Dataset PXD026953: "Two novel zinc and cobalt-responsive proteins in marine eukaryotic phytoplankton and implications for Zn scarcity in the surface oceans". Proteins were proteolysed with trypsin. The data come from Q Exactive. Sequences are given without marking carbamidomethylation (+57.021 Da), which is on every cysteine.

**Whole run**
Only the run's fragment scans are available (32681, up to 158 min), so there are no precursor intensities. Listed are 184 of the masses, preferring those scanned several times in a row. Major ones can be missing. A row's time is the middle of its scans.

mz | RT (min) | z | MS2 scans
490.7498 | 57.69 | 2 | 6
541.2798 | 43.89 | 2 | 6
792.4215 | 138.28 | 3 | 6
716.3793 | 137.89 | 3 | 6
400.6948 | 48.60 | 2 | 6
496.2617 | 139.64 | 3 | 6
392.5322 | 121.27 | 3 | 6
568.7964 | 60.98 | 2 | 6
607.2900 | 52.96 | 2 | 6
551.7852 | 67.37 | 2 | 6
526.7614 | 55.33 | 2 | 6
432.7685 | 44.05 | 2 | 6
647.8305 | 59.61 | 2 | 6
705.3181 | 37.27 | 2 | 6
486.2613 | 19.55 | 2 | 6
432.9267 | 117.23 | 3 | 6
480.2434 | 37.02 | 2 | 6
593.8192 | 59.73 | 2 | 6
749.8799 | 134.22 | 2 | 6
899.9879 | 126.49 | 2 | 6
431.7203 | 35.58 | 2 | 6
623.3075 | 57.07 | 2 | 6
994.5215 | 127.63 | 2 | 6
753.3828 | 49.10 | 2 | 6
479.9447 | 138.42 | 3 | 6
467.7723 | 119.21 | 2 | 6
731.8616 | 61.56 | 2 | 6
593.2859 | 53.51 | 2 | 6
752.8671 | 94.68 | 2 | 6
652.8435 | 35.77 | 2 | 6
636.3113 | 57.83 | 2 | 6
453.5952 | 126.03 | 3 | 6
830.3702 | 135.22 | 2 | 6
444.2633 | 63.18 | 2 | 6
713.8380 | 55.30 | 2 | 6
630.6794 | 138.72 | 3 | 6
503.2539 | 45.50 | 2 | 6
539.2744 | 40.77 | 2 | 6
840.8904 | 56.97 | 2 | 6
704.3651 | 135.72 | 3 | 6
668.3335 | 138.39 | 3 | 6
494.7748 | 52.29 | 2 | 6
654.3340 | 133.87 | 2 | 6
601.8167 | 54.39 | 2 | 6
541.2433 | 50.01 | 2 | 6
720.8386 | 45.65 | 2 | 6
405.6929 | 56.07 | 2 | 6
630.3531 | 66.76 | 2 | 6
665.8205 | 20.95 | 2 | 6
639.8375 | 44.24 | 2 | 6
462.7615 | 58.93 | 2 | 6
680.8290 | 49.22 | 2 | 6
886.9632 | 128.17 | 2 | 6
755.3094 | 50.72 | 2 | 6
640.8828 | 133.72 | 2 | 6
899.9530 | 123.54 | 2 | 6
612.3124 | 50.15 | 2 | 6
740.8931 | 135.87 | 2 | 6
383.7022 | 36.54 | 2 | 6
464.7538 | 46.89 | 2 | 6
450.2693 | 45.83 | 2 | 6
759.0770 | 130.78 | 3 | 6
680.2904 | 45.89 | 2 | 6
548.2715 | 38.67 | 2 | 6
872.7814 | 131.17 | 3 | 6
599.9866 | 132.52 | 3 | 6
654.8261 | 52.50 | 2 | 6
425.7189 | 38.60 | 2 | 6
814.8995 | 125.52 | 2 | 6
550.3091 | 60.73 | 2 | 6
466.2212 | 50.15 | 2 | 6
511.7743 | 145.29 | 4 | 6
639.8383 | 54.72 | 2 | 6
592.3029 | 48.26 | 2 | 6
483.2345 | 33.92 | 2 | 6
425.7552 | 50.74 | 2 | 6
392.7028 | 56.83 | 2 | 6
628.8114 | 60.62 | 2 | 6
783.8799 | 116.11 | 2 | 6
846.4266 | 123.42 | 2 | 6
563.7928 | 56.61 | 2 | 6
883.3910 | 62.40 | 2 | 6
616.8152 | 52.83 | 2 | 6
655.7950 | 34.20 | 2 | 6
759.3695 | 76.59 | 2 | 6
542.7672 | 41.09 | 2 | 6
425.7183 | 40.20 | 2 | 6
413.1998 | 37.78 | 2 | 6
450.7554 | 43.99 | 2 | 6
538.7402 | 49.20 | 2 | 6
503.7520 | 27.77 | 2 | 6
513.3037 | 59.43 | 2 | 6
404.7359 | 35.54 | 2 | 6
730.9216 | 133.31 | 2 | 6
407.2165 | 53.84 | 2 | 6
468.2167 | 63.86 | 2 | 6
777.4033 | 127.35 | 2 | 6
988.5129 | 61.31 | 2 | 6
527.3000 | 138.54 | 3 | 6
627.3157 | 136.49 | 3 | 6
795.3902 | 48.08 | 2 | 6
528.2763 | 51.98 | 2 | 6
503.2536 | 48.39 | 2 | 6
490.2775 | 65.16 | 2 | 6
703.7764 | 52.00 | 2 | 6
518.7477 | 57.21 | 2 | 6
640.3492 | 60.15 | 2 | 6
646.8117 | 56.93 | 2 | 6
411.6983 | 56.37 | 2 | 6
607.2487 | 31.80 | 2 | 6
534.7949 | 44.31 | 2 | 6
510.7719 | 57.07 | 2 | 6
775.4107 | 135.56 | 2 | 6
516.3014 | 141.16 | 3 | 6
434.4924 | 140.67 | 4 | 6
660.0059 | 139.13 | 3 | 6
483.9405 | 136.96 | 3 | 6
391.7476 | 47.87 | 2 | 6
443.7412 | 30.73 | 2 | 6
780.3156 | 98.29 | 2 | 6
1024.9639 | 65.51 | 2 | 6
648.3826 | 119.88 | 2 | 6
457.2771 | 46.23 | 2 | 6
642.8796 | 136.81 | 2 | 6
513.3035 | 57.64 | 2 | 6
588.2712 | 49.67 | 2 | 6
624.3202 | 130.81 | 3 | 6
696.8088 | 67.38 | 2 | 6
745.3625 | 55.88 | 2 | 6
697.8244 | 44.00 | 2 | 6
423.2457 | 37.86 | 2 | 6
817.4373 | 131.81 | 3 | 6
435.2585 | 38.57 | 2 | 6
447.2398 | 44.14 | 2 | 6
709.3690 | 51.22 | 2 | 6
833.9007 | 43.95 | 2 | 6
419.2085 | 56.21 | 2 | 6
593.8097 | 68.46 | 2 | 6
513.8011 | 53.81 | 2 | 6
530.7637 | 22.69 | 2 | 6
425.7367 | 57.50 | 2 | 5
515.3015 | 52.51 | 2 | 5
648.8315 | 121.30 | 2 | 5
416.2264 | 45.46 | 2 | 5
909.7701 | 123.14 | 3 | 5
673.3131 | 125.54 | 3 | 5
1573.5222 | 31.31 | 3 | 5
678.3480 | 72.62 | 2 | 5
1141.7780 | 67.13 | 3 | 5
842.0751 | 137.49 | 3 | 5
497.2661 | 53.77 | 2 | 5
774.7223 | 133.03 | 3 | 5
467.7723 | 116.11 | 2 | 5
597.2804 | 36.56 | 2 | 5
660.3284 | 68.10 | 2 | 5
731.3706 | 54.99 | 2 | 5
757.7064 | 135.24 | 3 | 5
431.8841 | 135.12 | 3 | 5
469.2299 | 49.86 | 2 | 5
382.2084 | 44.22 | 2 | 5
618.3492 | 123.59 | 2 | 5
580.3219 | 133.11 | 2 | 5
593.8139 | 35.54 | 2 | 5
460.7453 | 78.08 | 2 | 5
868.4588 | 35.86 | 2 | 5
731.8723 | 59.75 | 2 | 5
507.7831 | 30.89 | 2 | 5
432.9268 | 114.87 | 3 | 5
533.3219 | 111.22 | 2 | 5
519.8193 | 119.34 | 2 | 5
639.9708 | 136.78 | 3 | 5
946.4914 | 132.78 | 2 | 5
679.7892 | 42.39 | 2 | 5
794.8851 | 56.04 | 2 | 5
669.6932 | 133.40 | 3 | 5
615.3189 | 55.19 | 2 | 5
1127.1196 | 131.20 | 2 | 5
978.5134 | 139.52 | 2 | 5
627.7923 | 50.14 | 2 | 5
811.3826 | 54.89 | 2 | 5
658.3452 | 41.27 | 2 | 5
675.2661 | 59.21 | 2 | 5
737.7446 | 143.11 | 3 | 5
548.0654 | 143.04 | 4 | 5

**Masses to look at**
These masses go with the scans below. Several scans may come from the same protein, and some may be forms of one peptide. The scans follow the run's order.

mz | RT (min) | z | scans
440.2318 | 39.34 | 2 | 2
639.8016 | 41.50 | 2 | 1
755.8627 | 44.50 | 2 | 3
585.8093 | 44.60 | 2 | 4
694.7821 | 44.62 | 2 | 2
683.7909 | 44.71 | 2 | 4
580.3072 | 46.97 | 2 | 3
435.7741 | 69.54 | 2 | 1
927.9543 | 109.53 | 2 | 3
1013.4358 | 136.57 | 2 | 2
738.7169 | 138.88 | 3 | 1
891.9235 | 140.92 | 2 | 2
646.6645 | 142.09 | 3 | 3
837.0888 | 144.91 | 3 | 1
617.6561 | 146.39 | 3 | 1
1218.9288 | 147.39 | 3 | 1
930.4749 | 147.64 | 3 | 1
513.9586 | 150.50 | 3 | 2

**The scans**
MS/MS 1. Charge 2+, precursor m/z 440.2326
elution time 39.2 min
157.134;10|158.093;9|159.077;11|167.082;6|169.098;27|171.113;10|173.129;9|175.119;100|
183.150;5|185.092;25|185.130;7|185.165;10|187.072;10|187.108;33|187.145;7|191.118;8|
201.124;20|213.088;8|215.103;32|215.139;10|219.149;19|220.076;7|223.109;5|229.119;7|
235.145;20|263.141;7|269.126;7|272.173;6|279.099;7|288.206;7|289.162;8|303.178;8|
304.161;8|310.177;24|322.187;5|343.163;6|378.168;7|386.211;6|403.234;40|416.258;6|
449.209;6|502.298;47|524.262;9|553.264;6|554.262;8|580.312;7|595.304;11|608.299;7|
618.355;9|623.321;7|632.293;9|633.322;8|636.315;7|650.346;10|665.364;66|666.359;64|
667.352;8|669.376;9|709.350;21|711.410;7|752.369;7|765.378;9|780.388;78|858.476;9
Explained peaks: y1-NH3+ at 158.093; y1+ at 175.119; a2+ at 187.108; internal VE-CO at 201.124; b2+ at 215.103; internal VE at 229.119; internal YV-CO at 235.145; internal YV at 263.141; internal DY at 279.099; y2+ at 304.161; b3+ at 378.168; y3-NH3+ at 386.211; y3+ at 403.234; y4+ at 502.298; y5+ at 665.364; y6+ at 780.388
Best candidate: VDYVVER
Reliability: near certain
From: Uncharacterized protein (THAPSDRAFT_22583, B8C1Y6, Thalassiosira pseudonana)

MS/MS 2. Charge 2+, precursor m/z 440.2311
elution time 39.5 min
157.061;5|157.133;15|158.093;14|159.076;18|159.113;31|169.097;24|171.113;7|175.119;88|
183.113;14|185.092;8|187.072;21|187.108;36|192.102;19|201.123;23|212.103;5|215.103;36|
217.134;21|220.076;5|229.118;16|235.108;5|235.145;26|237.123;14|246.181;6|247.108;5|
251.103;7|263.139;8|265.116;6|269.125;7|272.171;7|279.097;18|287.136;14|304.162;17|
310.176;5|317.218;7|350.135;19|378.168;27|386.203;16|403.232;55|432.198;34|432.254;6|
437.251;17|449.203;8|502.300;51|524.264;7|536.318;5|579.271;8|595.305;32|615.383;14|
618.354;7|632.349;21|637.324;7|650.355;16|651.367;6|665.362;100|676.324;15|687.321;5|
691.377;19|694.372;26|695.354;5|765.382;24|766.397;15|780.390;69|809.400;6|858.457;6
The same precursor as scan 1 and at about the same time. Shared peaks include that scan's b2+, b3+, y1+, y2+, y3+, y4+, y5+ and y6+.
Explained peaks: y1-NH3+ at 158.093; y1+ at 175.119; a2+ at 187.108; internal VE-CO at 201.123; b2+ at 215.103; internal VE at 229.118; internal YV-CO at 235.145; internal DY-CO at 251.103; internal YV at 263.139; internal DY at 279.097; y2-NH3+ at 287.136; y2+ at 304.162; b3+ at 378.168; y3-NH3+ at 386.203; y3+ at 403.232; y4+ at 502.300; y5+ at 665.362; y6+ at 780.390
Best candidate: VDYVVER
Reliability: near certain
From: Uncharacterized protein (THAPSDRAFT_22583, B8C1Y6, Thalassiosira pseudonana)

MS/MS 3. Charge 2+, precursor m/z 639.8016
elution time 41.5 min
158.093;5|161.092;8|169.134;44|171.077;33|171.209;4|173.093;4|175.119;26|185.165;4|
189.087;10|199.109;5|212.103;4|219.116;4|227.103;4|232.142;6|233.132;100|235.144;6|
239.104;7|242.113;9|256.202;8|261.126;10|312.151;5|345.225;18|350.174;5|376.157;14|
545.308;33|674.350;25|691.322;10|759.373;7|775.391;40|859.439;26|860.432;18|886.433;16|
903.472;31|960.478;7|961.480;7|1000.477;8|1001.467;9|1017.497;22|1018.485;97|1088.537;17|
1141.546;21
Explained peaks: y1-NH3+ at 158.093; y1+ at 175.119; y2+ at 232.142; a2+ at 233.132; b2+ at 261.126; y3+ at 345.225; b3+ at 376.157; y5+ at 545.308; y6+ at 674.350; y7+ at 775.391; y8-NH3+ at 886.433; y8+ at 903.472; y9-H2O+ at 1000.477; y9-NH3+ at 1001.467; y9+ at 1018.485
Best candidate: M[+15.9949]IDQTEAELGR
Reliability: near certain
From: ApaG domain-containing protein (THAPSDRAFT_22763, B8C306, Thalassiosira pseudonana)

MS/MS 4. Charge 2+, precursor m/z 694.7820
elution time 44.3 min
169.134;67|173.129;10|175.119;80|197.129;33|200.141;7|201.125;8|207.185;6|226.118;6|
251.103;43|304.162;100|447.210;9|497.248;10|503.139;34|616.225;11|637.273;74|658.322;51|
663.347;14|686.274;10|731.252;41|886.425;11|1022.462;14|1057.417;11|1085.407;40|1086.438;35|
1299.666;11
Explained peaks: y1+ at 175.119; internal GAP at 226.118; internal YS at 251.103; y2+ at 304.162; b4+ at 503.139; b5+ at 616.225; y6+ at 658.322; p-NH3++ at 686.274; b6+ at 731.252; y8+ at 886.425; a10+ at 1057.417; b10+ at 1085.407
Best candidate: DYSDIDGAPEER with a sodium ion in place of a proton (+21.982 Da); the site is not settled
Reliability: toss-up
From: Elongation factor Tu, chloroplastic (tufA, A0T100, Thalassiosira pseudonana), if the peptide is right

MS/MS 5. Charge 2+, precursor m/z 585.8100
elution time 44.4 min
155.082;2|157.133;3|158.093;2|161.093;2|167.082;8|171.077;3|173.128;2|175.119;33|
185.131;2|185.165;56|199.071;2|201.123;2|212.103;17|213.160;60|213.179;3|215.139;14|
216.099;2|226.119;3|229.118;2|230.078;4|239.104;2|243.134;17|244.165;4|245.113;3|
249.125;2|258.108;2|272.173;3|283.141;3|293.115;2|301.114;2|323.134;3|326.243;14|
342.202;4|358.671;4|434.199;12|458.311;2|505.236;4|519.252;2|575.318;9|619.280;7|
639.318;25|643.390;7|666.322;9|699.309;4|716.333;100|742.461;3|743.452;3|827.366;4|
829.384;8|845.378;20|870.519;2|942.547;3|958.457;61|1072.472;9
Explained peaks: y1-NH3+ at 158.093; y1+ at 175.119; a2+ at 185.165; internal PN at 212.103; b2+ at 213.160; internal LE-CO at 215.139; internal AGS at 216.099; internal LE at 243.134; internal PNA at 283.141; b3+ at 326.243; internal VLE at 342.202; y7++ at 358.671; y4+ at 434.199; y5+ at 505.236; y6+ at 619.280; y7-NH3+ at 699.309; y7+ at 716.333; y8-H2O+ at 827.366; y8+ at 845.378; y9+ at 958.457
Best candidate: IVLEPNAGSDR
Reliability: near certain
From: RanGAP, ran-binding protein 1-like protein (THAPSDRAFT_37047, B8CAX3, Thalassiosira pseudonana)

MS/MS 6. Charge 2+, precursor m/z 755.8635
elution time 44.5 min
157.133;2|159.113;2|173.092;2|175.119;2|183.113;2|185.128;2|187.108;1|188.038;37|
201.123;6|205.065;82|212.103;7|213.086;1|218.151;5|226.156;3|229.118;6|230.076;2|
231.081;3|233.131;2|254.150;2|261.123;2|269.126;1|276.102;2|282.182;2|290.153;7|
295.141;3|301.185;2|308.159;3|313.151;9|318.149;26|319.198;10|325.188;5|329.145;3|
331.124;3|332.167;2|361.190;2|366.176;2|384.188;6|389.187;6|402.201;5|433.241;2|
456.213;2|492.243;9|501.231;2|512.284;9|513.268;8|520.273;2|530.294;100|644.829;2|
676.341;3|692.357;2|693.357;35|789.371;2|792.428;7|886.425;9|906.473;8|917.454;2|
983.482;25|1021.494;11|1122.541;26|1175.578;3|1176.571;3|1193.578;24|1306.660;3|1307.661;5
Explained peaks: internal IA-CO at 157.133; internal AT at 173.092; internal IA at 185.128; y2-NH3+ at 201.123; b2+ at 205.065; internal PN at 212.103; y2+ at 218.151; internal DN at 230.076; b3-CH4SO+ at 254.150; internal YP at 261.123; a3+ at 290.153; internal PNT-H2O at 295.141; y3-H2O+ at 301.185; internal PNT at 313.151; b3+ at 318.149; y3+ at 319.198; b4-CH4SO+ at 325.188; internal DNV at 329.145; internal TDN at 331.124; internal M[+15.9949]IA at 332.167; a4+ at 361.190; internal PNTA at 384.188; b4+ at 389.187; y4+ at 433.241; y5-H2O+ at 512.284; y5-NH3+ at 513.268; y5+ at 530.294; y12-H2O++ at 644.829; y6+ at 693.357; y7+ at 792.428; y8+ at 906.473; y9+ at 1021.494; y10+ at 1122.541; y11-H2O+ at 1175.578; y11-H2O+ iso1 at 1176.571; y11+ at 1193.578; y12+ at 1306.660
Best candidate: GM[+15.9949]IATDNVYPNTAK
Reliability: near certain
From: Oxidoreductase (THAPSDRAFT_1049, B8BT70, Thalassiosira pseudonana)

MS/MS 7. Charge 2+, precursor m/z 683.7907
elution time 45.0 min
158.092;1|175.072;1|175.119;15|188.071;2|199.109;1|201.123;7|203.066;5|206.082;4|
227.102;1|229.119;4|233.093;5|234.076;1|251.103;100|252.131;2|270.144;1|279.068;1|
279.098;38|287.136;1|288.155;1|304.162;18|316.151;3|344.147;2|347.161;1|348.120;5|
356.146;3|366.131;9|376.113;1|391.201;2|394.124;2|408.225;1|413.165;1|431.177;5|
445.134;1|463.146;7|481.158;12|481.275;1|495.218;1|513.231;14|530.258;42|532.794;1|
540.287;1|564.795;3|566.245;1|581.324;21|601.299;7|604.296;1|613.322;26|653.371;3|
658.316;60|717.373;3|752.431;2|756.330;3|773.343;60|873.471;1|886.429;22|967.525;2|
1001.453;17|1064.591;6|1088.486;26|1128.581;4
Explained peaks: y1-NH3+ at 158.092; internal SD-CO at 175.072; y1+ at 175.119; internal PE-CO at 199.109; internal DI-CO at 201.123; internal SD at 203.066; internal PE at 227.102; internal DI at 229.119; a2+ at 251.103; b2+ at 279.098; y2-NH3+ at 287.136; y2+ at 304.162; internal SDI at 316.151; internal DID at 344.147; b3-H2O+ at 348.120; internal PEE at 356.146; b3+ at 366.131; internal SDID at 431.177; b4-H2O+ at 463.146; b4+ at 481.158; y4-NH3+ at 513.231; y4+ at 530.258; y5+ at 601.299; y6+ at 658.316; y7+ at 773.343; y8+ at 886.429; y9+ at 1001.453; y10+ at 1088.486
Best candidate: DYSDIDGAPEER
Reliability: near certain
From: Elongation factor Tu, chloroplastic (tufA, A0T100, Thalassiosira pseudonana)

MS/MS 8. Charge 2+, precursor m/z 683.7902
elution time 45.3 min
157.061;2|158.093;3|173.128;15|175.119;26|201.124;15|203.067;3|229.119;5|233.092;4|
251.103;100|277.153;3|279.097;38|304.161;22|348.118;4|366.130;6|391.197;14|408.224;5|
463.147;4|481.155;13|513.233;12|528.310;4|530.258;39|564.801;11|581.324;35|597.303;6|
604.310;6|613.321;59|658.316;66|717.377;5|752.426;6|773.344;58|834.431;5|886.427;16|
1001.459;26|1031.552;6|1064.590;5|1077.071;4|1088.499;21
The same precursor as scan 7 and at about the same time. Shared peaks include scan 7's y1+, y2+, y4+, y6+, y7+, y8+, y9+ and y10+.
Explained peaks: y1-NH3+ at 158.093; y1+ at 175.119; internal DI-CO at 201.124; internal SD at 203.067; internal DI at 229.119; a2+ at 251.103; b2+ at 279.097; y2+ at 304.161; b3-H2O+ at 348.118; b3+ at 366.130; b4-H2O+ at 463.147; b4+ at 481.155; y4-NH3+ at 513.233; y4+ at 530.258; y6+ at 658.316; y7+ at 773.344; y8+ at 886.427; y9+ at 1001.459; y10+ at 1088.499
Best candidate: DYSDIDGAPEER
Reliability: near certain
From: Elongation factor Tu, chloroplastic (tufA, A0T100, Thalassiosira pseudonana)

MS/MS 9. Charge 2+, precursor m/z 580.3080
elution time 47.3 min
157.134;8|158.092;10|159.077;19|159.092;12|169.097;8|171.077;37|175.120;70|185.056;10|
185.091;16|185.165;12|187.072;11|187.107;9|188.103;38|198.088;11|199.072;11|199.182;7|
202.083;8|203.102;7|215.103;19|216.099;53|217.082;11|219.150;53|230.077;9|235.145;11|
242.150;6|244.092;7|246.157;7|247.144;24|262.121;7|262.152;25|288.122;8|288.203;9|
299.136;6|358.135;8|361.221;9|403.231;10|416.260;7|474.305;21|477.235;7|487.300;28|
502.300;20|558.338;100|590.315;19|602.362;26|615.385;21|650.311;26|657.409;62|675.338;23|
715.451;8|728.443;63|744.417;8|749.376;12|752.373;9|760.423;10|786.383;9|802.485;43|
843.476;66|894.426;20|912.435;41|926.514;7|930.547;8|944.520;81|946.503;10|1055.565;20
Explained peaks: y1-NH3+ at 158.092; y1+ at 175.120; a2+ at 202.083; b2+ at 230.077; y2+ at 262.152; b3+ at 358.135; y3+ at 361.221; y4+ at 474.305; y5+ at 602.362; y6+ at 715.451; y7+ at 802.485; y8+ at 930.547
Best candidate: NDQSIQLVSR
Reliability: near certain
From: ApaG domain-containing protein (THAPSDRAFT_22763, B8C306, Thalassiosira pseudonana)

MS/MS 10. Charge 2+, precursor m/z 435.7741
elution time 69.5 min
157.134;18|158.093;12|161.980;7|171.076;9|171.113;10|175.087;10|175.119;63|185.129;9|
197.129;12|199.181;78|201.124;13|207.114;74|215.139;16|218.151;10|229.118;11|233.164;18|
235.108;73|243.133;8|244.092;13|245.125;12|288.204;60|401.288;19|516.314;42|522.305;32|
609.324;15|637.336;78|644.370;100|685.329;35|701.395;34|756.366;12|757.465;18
Explained peaks: no ion series assigned
Best candidate: unassigned

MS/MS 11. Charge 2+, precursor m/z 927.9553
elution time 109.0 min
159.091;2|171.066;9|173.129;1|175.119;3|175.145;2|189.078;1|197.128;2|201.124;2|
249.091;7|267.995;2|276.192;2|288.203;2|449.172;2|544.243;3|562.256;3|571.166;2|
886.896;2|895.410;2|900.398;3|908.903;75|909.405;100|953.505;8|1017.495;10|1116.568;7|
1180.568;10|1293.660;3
Explained peaks: y1+ at 175.119; b2+ at 249.091; b4+ at 449.172; b5-H2O+ at 544.243; b5+ at 562.256; y9-CH4SO+ at 953.505; y9+ at 1017.495; y10-CH4SO+ at 1116.568; y10+ at 1180.568; y11+ at 1293.660
Best candidate: M[+15.9949]TAELIYPVAIEEGM[+15.9949]R
Reliability: very likely
From: Elongation factor Tu, chloroplastic (tufA, A0T100, Thalassiosira pseudonana)

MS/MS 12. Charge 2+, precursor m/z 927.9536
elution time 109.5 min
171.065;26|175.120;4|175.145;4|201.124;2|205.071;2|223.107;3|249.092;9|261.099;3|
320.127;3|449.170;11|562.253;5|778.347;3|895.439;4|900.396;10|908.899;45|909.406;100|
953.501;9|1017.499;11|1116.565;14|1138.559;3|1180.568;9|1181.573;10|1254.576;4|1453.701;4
The same precursor as scan 11. Shared peaks include scan 11's b2+, b4+, b5+, y1+, y9+ and y10+.
Explained peaks: y1+ at 175.120; b2+ at 249.092; b3+ at 320.127; b4+ at 449.170; b5+ at 562.253; y9-CH4SO+ at 953.501; y9+ at 1017.499; y10-CH4SO+ at 1116.565; y10+ at 1180.568; y10+ iso1 at 1181.573
Best candidate: M[+15.9949]TAELIYPVAIEEGM[+15.9949]R
Reliability: very likely
From: Elongation factor Tu, chloroplastic (tufA, A0T100, Thalassiosira pseudonana)

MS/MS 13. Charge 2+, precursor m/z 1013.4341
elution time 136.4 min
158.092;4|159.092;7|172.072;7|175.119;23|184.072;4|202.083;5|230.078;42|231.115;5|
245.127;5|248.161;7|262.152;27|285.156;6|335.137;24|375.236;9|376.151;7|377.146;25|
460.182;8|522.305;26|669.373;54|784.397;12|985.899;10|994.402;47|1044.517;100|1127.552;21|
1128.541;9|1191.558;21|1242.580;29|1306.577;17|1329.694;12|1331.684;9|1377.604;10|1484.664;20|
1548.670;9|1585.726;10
Explained peaks: y1-NH3+ at 158.092; internal GN at 172.072; y1+ at 175.119; a2+ at 202.083; b2+ at 230.078; y2-NH3+ at 245.127; y2+ at 262.152; y3+ at 375.236; internal PYD at 376.151; b3+ at 377.146; b4-H2O+ at 460.182; y4+ at 522.305; y5+ at 669.373; y6+ at 784.397; y8+ at 1044.517; y9-CH4SO+ at 1127.552; y9+ at 1191.558; y10-CH4SO+ at 1242.580; y10+ at 1306.577; y11+ at 1377.604; y13+ at 1548.670; y14-CH4SO+ at 1585.726
Best candidate: NDFTGNADM[+15.9949]PYDFFLSR
Reliability: near certain
From: Oxidoreductase (THAPSDRAFT_1049, B8BT70, Thalassiosira pseudonana)

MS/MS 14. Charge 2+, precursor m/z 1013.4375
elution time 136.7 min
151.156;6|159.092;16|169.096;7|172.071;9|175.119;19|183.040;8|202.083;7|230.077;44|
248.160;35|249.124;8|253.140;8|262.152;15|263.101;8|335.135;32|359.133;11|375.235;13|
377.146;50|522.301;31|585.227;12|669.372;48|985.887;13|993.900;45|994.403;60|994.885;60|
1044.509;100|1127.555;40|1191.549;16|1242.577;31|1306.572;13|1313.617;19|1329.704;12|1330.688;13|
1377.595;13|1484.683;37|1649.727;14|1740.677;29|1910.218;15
Same precursor as scan 13 and at about the same time. Shared peaks include that scan's y1+, y2+, y3+, y4+, y5+, y8+, y9+ and y10+.
Explained peaks: internal GN at 172.071; y1+ at 175.119; a2+ at 202.083; b2+ at 230.077; internal FT at 249.124; y2+ at 262.152; internal DF at 263.101; b3-H2O+ at 359.133; y3+ at 375.235; b3+ at 377.146; y4+ at 522.301; y5+ at 669.372; y8+ at 1044.509; y9-CH4SO+ at 1127.555; y9+ at 1191.549; y10-CH4SO+ at 1242.577; y10+ at 1306.572; y11-CH4SO+ at 1313.617; y13-CH4SO+ at 1484.683; y14+ at 1649.727
Best candidate: NDFTGNADM[+15.9949]PYDFFLSR
Reliability: near certain
From: Oxidoreductase (THAPSDRAFT_1049, B8BT70, Thalassiosira pseudonana)

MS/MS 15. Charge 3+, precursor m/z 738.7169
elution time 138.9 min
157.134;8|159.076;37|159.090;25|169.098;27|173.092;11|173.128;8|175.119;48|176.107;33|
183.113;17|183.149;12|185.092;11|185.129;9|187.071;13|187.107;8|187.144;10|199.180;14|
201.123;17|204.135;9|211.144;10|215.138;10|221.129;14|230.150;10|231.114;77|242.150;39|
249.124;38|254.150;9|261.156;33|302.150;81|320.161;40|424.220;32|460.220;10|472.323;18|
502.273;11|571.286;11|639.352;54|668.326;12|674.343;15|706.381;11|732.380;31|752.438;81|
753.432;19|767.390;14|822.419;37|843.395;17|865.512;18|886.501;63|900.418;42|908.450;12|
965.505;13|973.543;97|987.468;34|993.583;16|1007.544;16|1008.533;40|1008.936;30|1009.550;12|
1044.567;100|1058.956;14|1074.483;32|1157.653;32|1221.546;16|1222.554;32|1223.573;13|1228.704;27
Explained peaks: y2-NH3+ at 187.107; y2+ at 204.135; y3+ at 261.156; y4+ at 424.220; y5+ at 571.286; b6+ at 639.352; b7+ at 752.438; b16++ at 822.419; y8+ at 843.395; b8+ at 865.512; y9+ at 900.418; y10+ at 987.468; b9+ at 993.583; y11+ at 1074.483; y12+ at 1221.546
Best candidate: KNDAPIIIQFSSGGSQFYGGK
Reliability: very likely
From: fructose-bisphosphate aldolase (ALDO2, B8BXS1, Thalassiosira pseudonana)

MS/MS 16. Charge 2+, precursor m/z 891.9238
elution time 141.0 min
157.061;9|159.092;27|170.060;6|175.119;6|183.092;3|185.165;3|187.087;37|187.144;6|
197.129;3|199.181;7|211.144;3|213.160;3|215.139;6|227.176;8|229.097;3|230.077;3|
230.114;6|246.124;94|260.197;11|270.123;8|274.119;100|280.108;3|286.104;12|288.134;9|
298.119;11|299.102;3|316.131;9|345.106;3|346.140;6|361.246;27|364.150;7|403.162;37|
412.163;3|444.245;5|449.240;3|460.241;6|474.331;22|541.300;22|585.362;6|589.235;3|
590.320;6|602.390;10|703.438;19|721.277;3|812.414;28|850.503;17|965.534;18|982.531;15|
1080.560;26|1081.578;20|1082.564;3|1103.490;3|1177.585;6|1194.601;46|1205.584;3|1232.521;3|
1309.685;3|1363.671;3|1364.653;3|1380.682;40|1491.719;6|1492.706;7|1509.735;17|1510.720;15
Explained peaks: no ion series assigned
Best candidate: not identified

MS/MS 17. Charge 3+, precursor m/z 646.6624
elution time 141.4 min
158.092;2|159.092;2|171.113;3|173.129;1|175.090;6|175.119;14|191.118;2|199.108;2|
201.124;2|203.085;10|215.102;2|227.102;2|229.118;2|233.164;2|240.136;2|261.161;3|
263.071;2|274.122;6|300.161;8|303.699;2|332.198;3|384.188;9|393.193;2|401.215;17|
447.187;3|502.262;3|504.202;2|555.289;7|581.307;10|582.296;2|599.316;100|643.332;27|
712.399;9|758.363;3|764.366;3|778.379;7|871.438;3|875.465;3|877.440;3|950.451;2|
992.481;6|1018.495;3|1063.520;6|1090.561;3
Explained peaks: y1-NH3+ at 158.092; internal AV at 171.113; y1+ at 175.119; internal PT at 199.108; internal VD at 215.102; internal PE at 227.102; a2+ at 233.164; b2+ at 261.161; internal M[+15.9949]D at 263.071; y5++ at 300.161; b3+ at 332.198; y3-NH3+ at 384.188; y3+ at 401.215; y4+ at 502.262; y5-H2O+ at 581.307; y5-NH3+ at 582.296; y5+ at 599.316; y6+ at 712.399; b7+ at 778.379; y7+ at 875.465; b8+ at 877.440; b9+ at 992.481; b10+ at 1063.520
Best candidate: IFALM[+15.9949]DAVDAYIPTPER
Reliability: near certain
From: Elongation factor Tu, chloroplastic (tufA, A0T100, Thalassiosira pseudonana)

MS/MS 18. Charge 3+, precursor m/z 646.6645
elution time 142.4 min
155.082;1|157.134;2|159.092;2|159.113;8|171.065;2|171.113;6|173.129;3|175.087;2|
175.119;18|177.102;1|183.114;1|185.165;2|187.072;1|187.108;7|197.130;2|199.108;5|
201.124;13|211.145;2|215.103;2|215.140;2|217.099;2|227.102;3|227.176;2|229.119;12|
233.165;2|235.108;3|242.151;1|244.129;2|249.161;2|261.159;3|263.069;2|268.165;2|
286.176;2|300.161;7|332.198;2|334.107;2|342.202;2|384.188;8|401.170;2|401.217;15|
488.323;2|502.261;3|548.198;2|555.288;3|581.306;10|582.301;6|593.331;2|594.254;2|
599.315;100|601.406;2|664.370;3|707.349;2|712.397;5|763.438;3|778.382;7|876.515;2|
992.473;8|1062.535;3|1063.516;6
Same precursor as scan 17. The peaks in common include scan 17's b9+, b10+, y1+, y3+, y4+, y5+, y5++ and y6+.
Explained peaks: internal AV at 171.113; y1+ at 175.119; internal DA at 187.072; internal VD-CO at 187.108; internal PT at 199.108; internal IP at 211.145; internal VD at 215.103; internal PE at 227.102; a2+ at 233.165; internal AY at 235.108; b2+ at 261.159; internal M[+15.9949]D at 263.069; y5++ at 300.161; b3+ at 332.198; internal M[+15.9949]DA at 334.107; y3-NH3+ at 384.188; internal DAVD at 401.170; y3+ at 401.217; y4+ at 502.261; y5-H2O+ at 581.306; y5+ at 599.315; b6+ at 707.349; y6+ at 712.397; b7+ at 778.382; b9+ at 992.473; b10+ at 1063.516
Best candidate: IFALM[+15.9949]DAVDAYIPTPER
Reliability: near certain
From: Elongation factor Tu, chloroplastic (tufA, A0T100, Thalassiosira pseudonana)

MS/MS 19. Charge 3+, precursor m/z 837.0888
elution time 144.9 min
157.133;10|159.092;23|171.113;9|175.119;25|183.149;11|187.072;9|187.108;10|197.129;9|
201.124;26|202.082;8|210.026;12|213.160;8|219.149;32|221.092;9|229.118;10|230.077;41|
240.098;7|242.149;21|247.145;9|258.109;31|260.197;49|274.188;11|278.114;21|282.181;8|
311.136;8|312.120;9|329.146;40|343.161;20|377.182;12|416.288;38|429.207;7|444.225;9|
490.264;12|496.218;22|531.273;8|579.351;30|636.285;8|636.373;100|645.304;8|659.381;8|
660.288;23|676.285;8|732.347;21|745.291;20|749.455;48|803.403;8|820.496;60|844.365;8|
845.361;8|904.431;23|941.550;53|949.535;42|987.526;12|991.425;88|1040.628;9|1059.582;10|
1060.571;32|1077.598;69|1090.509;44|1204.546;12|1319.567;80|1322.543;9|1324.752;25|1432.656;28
Explained peaks: internal IG at 171.113; internal DI-CO at 201.124; internal GGS at 202.082; internal VI at 213.160; a2+ at 219.149; internal GY at 221.092; internal DI at 229.118; internal ND at 230.077; internal QE-H2O at 240.098; internal IQ at 242.149; b2+ at 247.145; internal QE at 258.109; y2+ at 260.197; internal GYG at 278.114; internal DVN at 329.146; internal NDI at 343.161; internal GYGV at 377.182; y4+ at 416.288; b10++ at 496.218; b4+ at 531.273; y5+ at 579.351; y6+ at 636.373; b13++ at 660.288; b7+ at 732.347; y7+ at 749.455; y8+ at 820.496; y9+ at 949.535; b10+ at 991.425; y10-H2O+ at 1059.582; y10-NH3+ at 1060.571; y10+ at 1077.598; b12+ at 1204.546; b13+ at 1319.567; b14+ at 1432.656
Best candidate: FVFHGGSGSDVNDIQEAIGYGVIK
Reliability: very likely
From: fructose-bisphosphate aldolase (ALDO2, B8BXS1, Thalassiosira pseudonana)

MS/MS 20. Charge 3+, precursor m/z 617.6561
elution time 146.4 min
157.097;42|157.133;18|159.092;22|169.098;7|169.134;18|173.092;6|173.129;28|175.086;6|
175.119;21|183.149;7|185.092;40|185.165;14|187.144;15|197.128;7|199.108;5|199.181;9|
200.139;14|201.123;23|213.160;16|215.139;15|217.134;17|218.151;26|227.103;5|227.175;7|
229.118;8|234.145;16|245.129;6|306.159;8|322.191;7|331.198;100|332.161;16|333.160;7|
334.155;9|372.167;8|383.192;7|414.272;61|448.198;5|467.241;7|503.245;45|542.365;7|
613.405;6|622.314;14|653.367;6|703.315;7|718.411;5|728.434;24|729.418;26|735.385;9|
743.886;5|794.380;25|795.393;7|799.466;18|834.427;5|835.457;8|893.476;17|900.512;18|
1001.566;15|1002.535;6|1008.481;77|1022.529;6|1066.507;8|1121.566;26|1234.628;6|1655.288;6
Explained peaks: a2+ at 157.097; Imm-W at 159.092; b2+ at 185.092; y2-H2O+ at 200.139; y2-NH3+ at 201.123; y2+ at 218.151; b3+ at 332.161; internal WNA at 372.167; y4+ at 414.272; internal FWN at 448.198; y5+ at 542.365; y6+ at 613.405; b6+ at 703.315; y7+ at 728.434; y8+ at 799.466; y9+ at 900.512; y10+ at 1001.566
Best candidate: SPFWNAFTTADAKPVAK
Reliability: near certain
From: Uncharacterized protein (THAPSDRAFT_22583, B8C1Y6, Thalassiosira pseudonana)
Likely interfering peptide: YFRPTEVDLLLGDPSK/3 at m/z 617.33, with y2+ at 234.145; y3+ at 331.198; b3+ at 467.241; y5+ at 503.245; y7+ at 729.418; b6+ at 794.380; b8+ at 1008.481; b9+ at 1121.566

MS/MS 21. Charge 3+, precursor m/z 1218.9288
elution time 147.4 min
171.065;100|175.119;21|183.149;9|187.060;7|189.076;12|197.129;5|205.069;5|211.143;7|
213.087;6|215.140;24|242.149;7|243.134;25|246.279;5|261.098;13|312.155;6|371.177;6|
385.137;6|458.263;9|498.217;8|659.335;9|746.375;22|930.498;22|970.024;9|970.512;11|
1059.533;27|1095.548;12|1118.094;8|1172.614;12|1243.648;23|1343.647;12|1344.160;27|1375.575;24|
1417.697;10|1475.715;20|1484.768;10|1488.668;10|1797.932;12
Explained peaks: internal IP-CO at 183.149; internal IP at 211.143; internal PD at 213.087; a2+ at 215.140; internal LQ at 242.149; b2+ at 243.134; internal PDV at 312.155; internal PIC at 371.177; y4+ at 458.263; y6+ at 659.335; y7+ at 746.375; y9+ at 930.498; y10+ at 1059.533; y11+ at 1172.614; y12+ at 1243.648; y26++ at 1343.647; y26++ iso1 at 1344.160; b12+ at 1375.575; y14+ at 1484.768; b13+ at 1488.668
Best candidate: ELLSTYDFPGDDIPICPGSALQAIEALSSNPDVK, carrying a sodium ion in place of a proton (+21.982 Da) at an undetermined site
Reliability: toss-up
From: Elongation factor Tu, chloroplastic (tufA, A0T100, Thalassiosira pseudonana), if the peptide is right

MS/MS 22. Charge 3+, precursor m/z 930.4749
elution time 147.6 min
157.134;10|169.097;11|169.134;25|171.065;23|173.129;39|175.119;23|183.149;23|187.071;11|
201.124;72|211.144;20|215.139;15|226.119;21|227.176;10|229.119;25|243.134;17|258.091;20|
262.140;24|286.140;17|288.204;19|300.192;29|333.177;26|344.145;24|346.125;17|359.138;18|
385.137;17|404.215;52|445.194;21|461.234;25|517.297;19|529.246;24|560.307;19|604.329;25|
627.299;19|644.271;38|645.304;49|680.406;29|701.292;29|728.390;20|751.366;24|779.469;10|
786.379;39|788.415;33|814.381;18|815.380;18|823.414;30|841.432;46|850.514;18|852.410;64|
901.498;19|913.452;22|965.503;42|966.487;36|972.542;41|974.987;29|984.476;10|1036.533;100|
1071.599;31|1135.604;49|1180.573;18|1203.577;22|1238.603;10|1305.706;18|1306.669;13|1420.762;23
Explained peaks: a2+ at 173.129; internal AD at 187.071; b2+ at 201.124; internal LT at 215.139; internal VE at 229.119; internal PC at 258.091; y2+ at 262.140; internal GID at 286.140; b3+ at 300.192; y3+ at 333.177; internal VED at 344.145; internal EDT at 346.125; internal PCT at 359.138; y4+ at 404.215; internal VEDT at 445.194; y5+ at 517.297; internal PCTGI at 529.246; y6+ at 604.329; b6-H2O+ at 627.299; internal PCTGID at 644.271; b6+ at 645.304; y7+ at 751.366; y8-CH4SO+ at 788.415; b8-H2O+ at 823.414; b8+ at 841.432; y8+ at 852.410; y9-CH4SO+ at 901.498; y9+ at 965.503; y19-NH3++ at 966.487; y10-CH4SO+ at 972.542; y19++ at 974.987; y10+ at 1036.533; y11-CH4SO+ at 1071.599; y11+ at 1135.604; y13+ at 1305.706
Best candidate: SLVEDTPVPCTGIDGLVALTM[+15.9949]SLAADK
Reliability: near certain
From: Oxidoreductase (THAPSDRAFT_1049, B8BT70, Thalassiosira pseudonana)

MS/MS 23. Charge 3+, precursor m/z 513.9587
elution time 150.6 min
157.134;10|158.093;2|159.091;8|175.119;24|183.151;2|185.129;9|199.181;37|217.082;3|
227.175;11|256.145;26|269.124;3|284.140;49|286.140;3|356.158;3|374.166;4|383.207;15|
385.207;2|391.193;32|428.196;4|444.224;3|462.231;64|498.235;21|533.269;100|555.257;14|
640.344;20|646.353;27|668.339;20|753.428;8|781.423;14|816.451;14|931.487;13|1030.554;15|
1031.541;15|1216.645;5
Explained peaks: internal LA-CO at 157.134; y1-NH3+ at 158.093; Imm-W at 159.091; y1+ at 175.119; internal LA at 185.129; a2+ at 199.181; internal SE at 217.082; b2+ at 227.175; internal PW-CO at 256.145; internal PW at 284.140; internal DGL at 286.140; y3-NH3+ at 374.166; internal PWV at 383.207; internal VDGL at 385.207; y3+ at 391.193; y4-H2O+ at 444.224; y4+ at 462.231; internal PWVD at 498.235; y5+ at 533.269; internal PWVDG at 555.257; y6+ at 646.353; internal PWVDGL at 668.339; a7+ at 753.428; b7+ at 781.423; y8+ at 816.451; y9+ at 931.487; y10+ at 1030.554; y11+ at 1216.645
Best candidate: LLPWVDGLLAASER
Reliability: near certain
From: fructose-bisphosphate aldolase (ALDO2, B8BXS1, Thalassiosira pseudonana)

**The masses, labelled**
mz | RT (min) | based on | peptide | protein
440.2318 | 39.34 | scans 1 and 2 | VDYVVER | Uncharacterized protein (B8C1Y6)
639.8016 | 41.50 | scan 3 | M[+15.9949]IDQTEAELGR | ApaG domain-containing protein (B8C306)
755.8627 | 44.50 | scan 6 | GM[+15.9949]IATDNVYPNTAK | Oxidoreductase (B8BT70)
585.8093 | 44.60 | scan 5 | IVLEPNAGSDR | RanGAP, ran-binding protein 1-like protein (B8CAX3)
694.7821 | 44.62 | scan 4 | DYSDIDGAPEER plus a sodium ion in place of a proton (+21.982 Da), site not determined (only a guess) | tufA, if the peptide is right
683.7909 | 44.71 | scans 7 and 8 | DYSDIDGAPEER | tufA
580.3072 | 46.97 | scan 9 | NDQSIQLVSR | ApaG domain-containing protein (B8C306)
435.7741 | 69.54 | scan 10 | no label | -
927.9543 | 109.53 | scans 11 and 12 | M[+15.9949]TAELIYPVAIEEGM[+15.9949]R | tufA
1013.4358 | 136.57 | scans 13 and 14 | NDFTGNADM[+15.9949]PYDFFLSR | Oxidoreductase (B8BT70)
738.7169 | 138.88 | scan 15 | KNDAPIIIQFSSGGSQFYGGK | ALDO2
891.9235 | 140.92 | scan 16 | no label | -
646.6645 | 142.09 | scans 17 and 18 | IFALM[+15.9949]DAVDAYIPTPER | tufA
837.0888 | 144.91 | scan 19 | FVFHGGSGSDVNDIQEAIGYGVIK | ALDO2
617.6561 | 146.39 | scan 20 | SPFWNAFTTADAKPVAK | Uncharacterized protein (B8C1Y6)
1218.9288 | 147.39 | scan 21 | ELLSTYDFPGDDIPICPGSALQAIEALSSNPDVK with a sodium ion in place of a proton (+21.982 Da) (unlocalised) (only a guess) | tufA, if the peptide is right
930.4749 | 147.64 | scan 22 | SLVEDTPVPCTGIDGLVALTM[+15.9949]SLAADK | Oxidoreductase (B8BT70)
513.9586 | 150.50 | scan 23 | LLPWVDGLLAASER | ALDO2

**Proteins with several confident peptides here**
- Scans 1, 2 and 20: 2 peptides of Uncharacterized protein (THAPSDRAFT_22583, B8C1Y6, Thalassiosira pseudonana). These scans cover residues 50-73 of its 250 residues.
- Scans 3 and 9: 2 peptides of ApaG domain-containing protein (THAPSDRAFT_22763, B8C306, Thalassiosira pseudonana). These scans cover residues 272-282 and 725-734 of its 826 residues.
- Scans 6, 13, 14 and 22: 3 peptides of Oxidoreductase (THAPSDRAFT_1049, B8BT70, Thalassiosira pseudonana). These scans cover residues 294-307, 311-327 and 342-368 of its 443 residues.
- Scans 7, 8, 11, 12, 17 and 18: 3 peptides of Elongation factor Tu, chloroplastic (tufA, A0T100, Thalassiosira pseudonana). These scans cover residues 46-57, 199-215 and 374-389 of its 409 residues. Scans 4 and 21 may belong here too.
- Scans 15, 19 and 23: 3 peptides of fructose-bisphosphate aldolase (ALDO2, B8BXS1, Thalassiosira pseudonana). These scans cover residues 104-124, 167-180 and 317-340 of its 435 residues.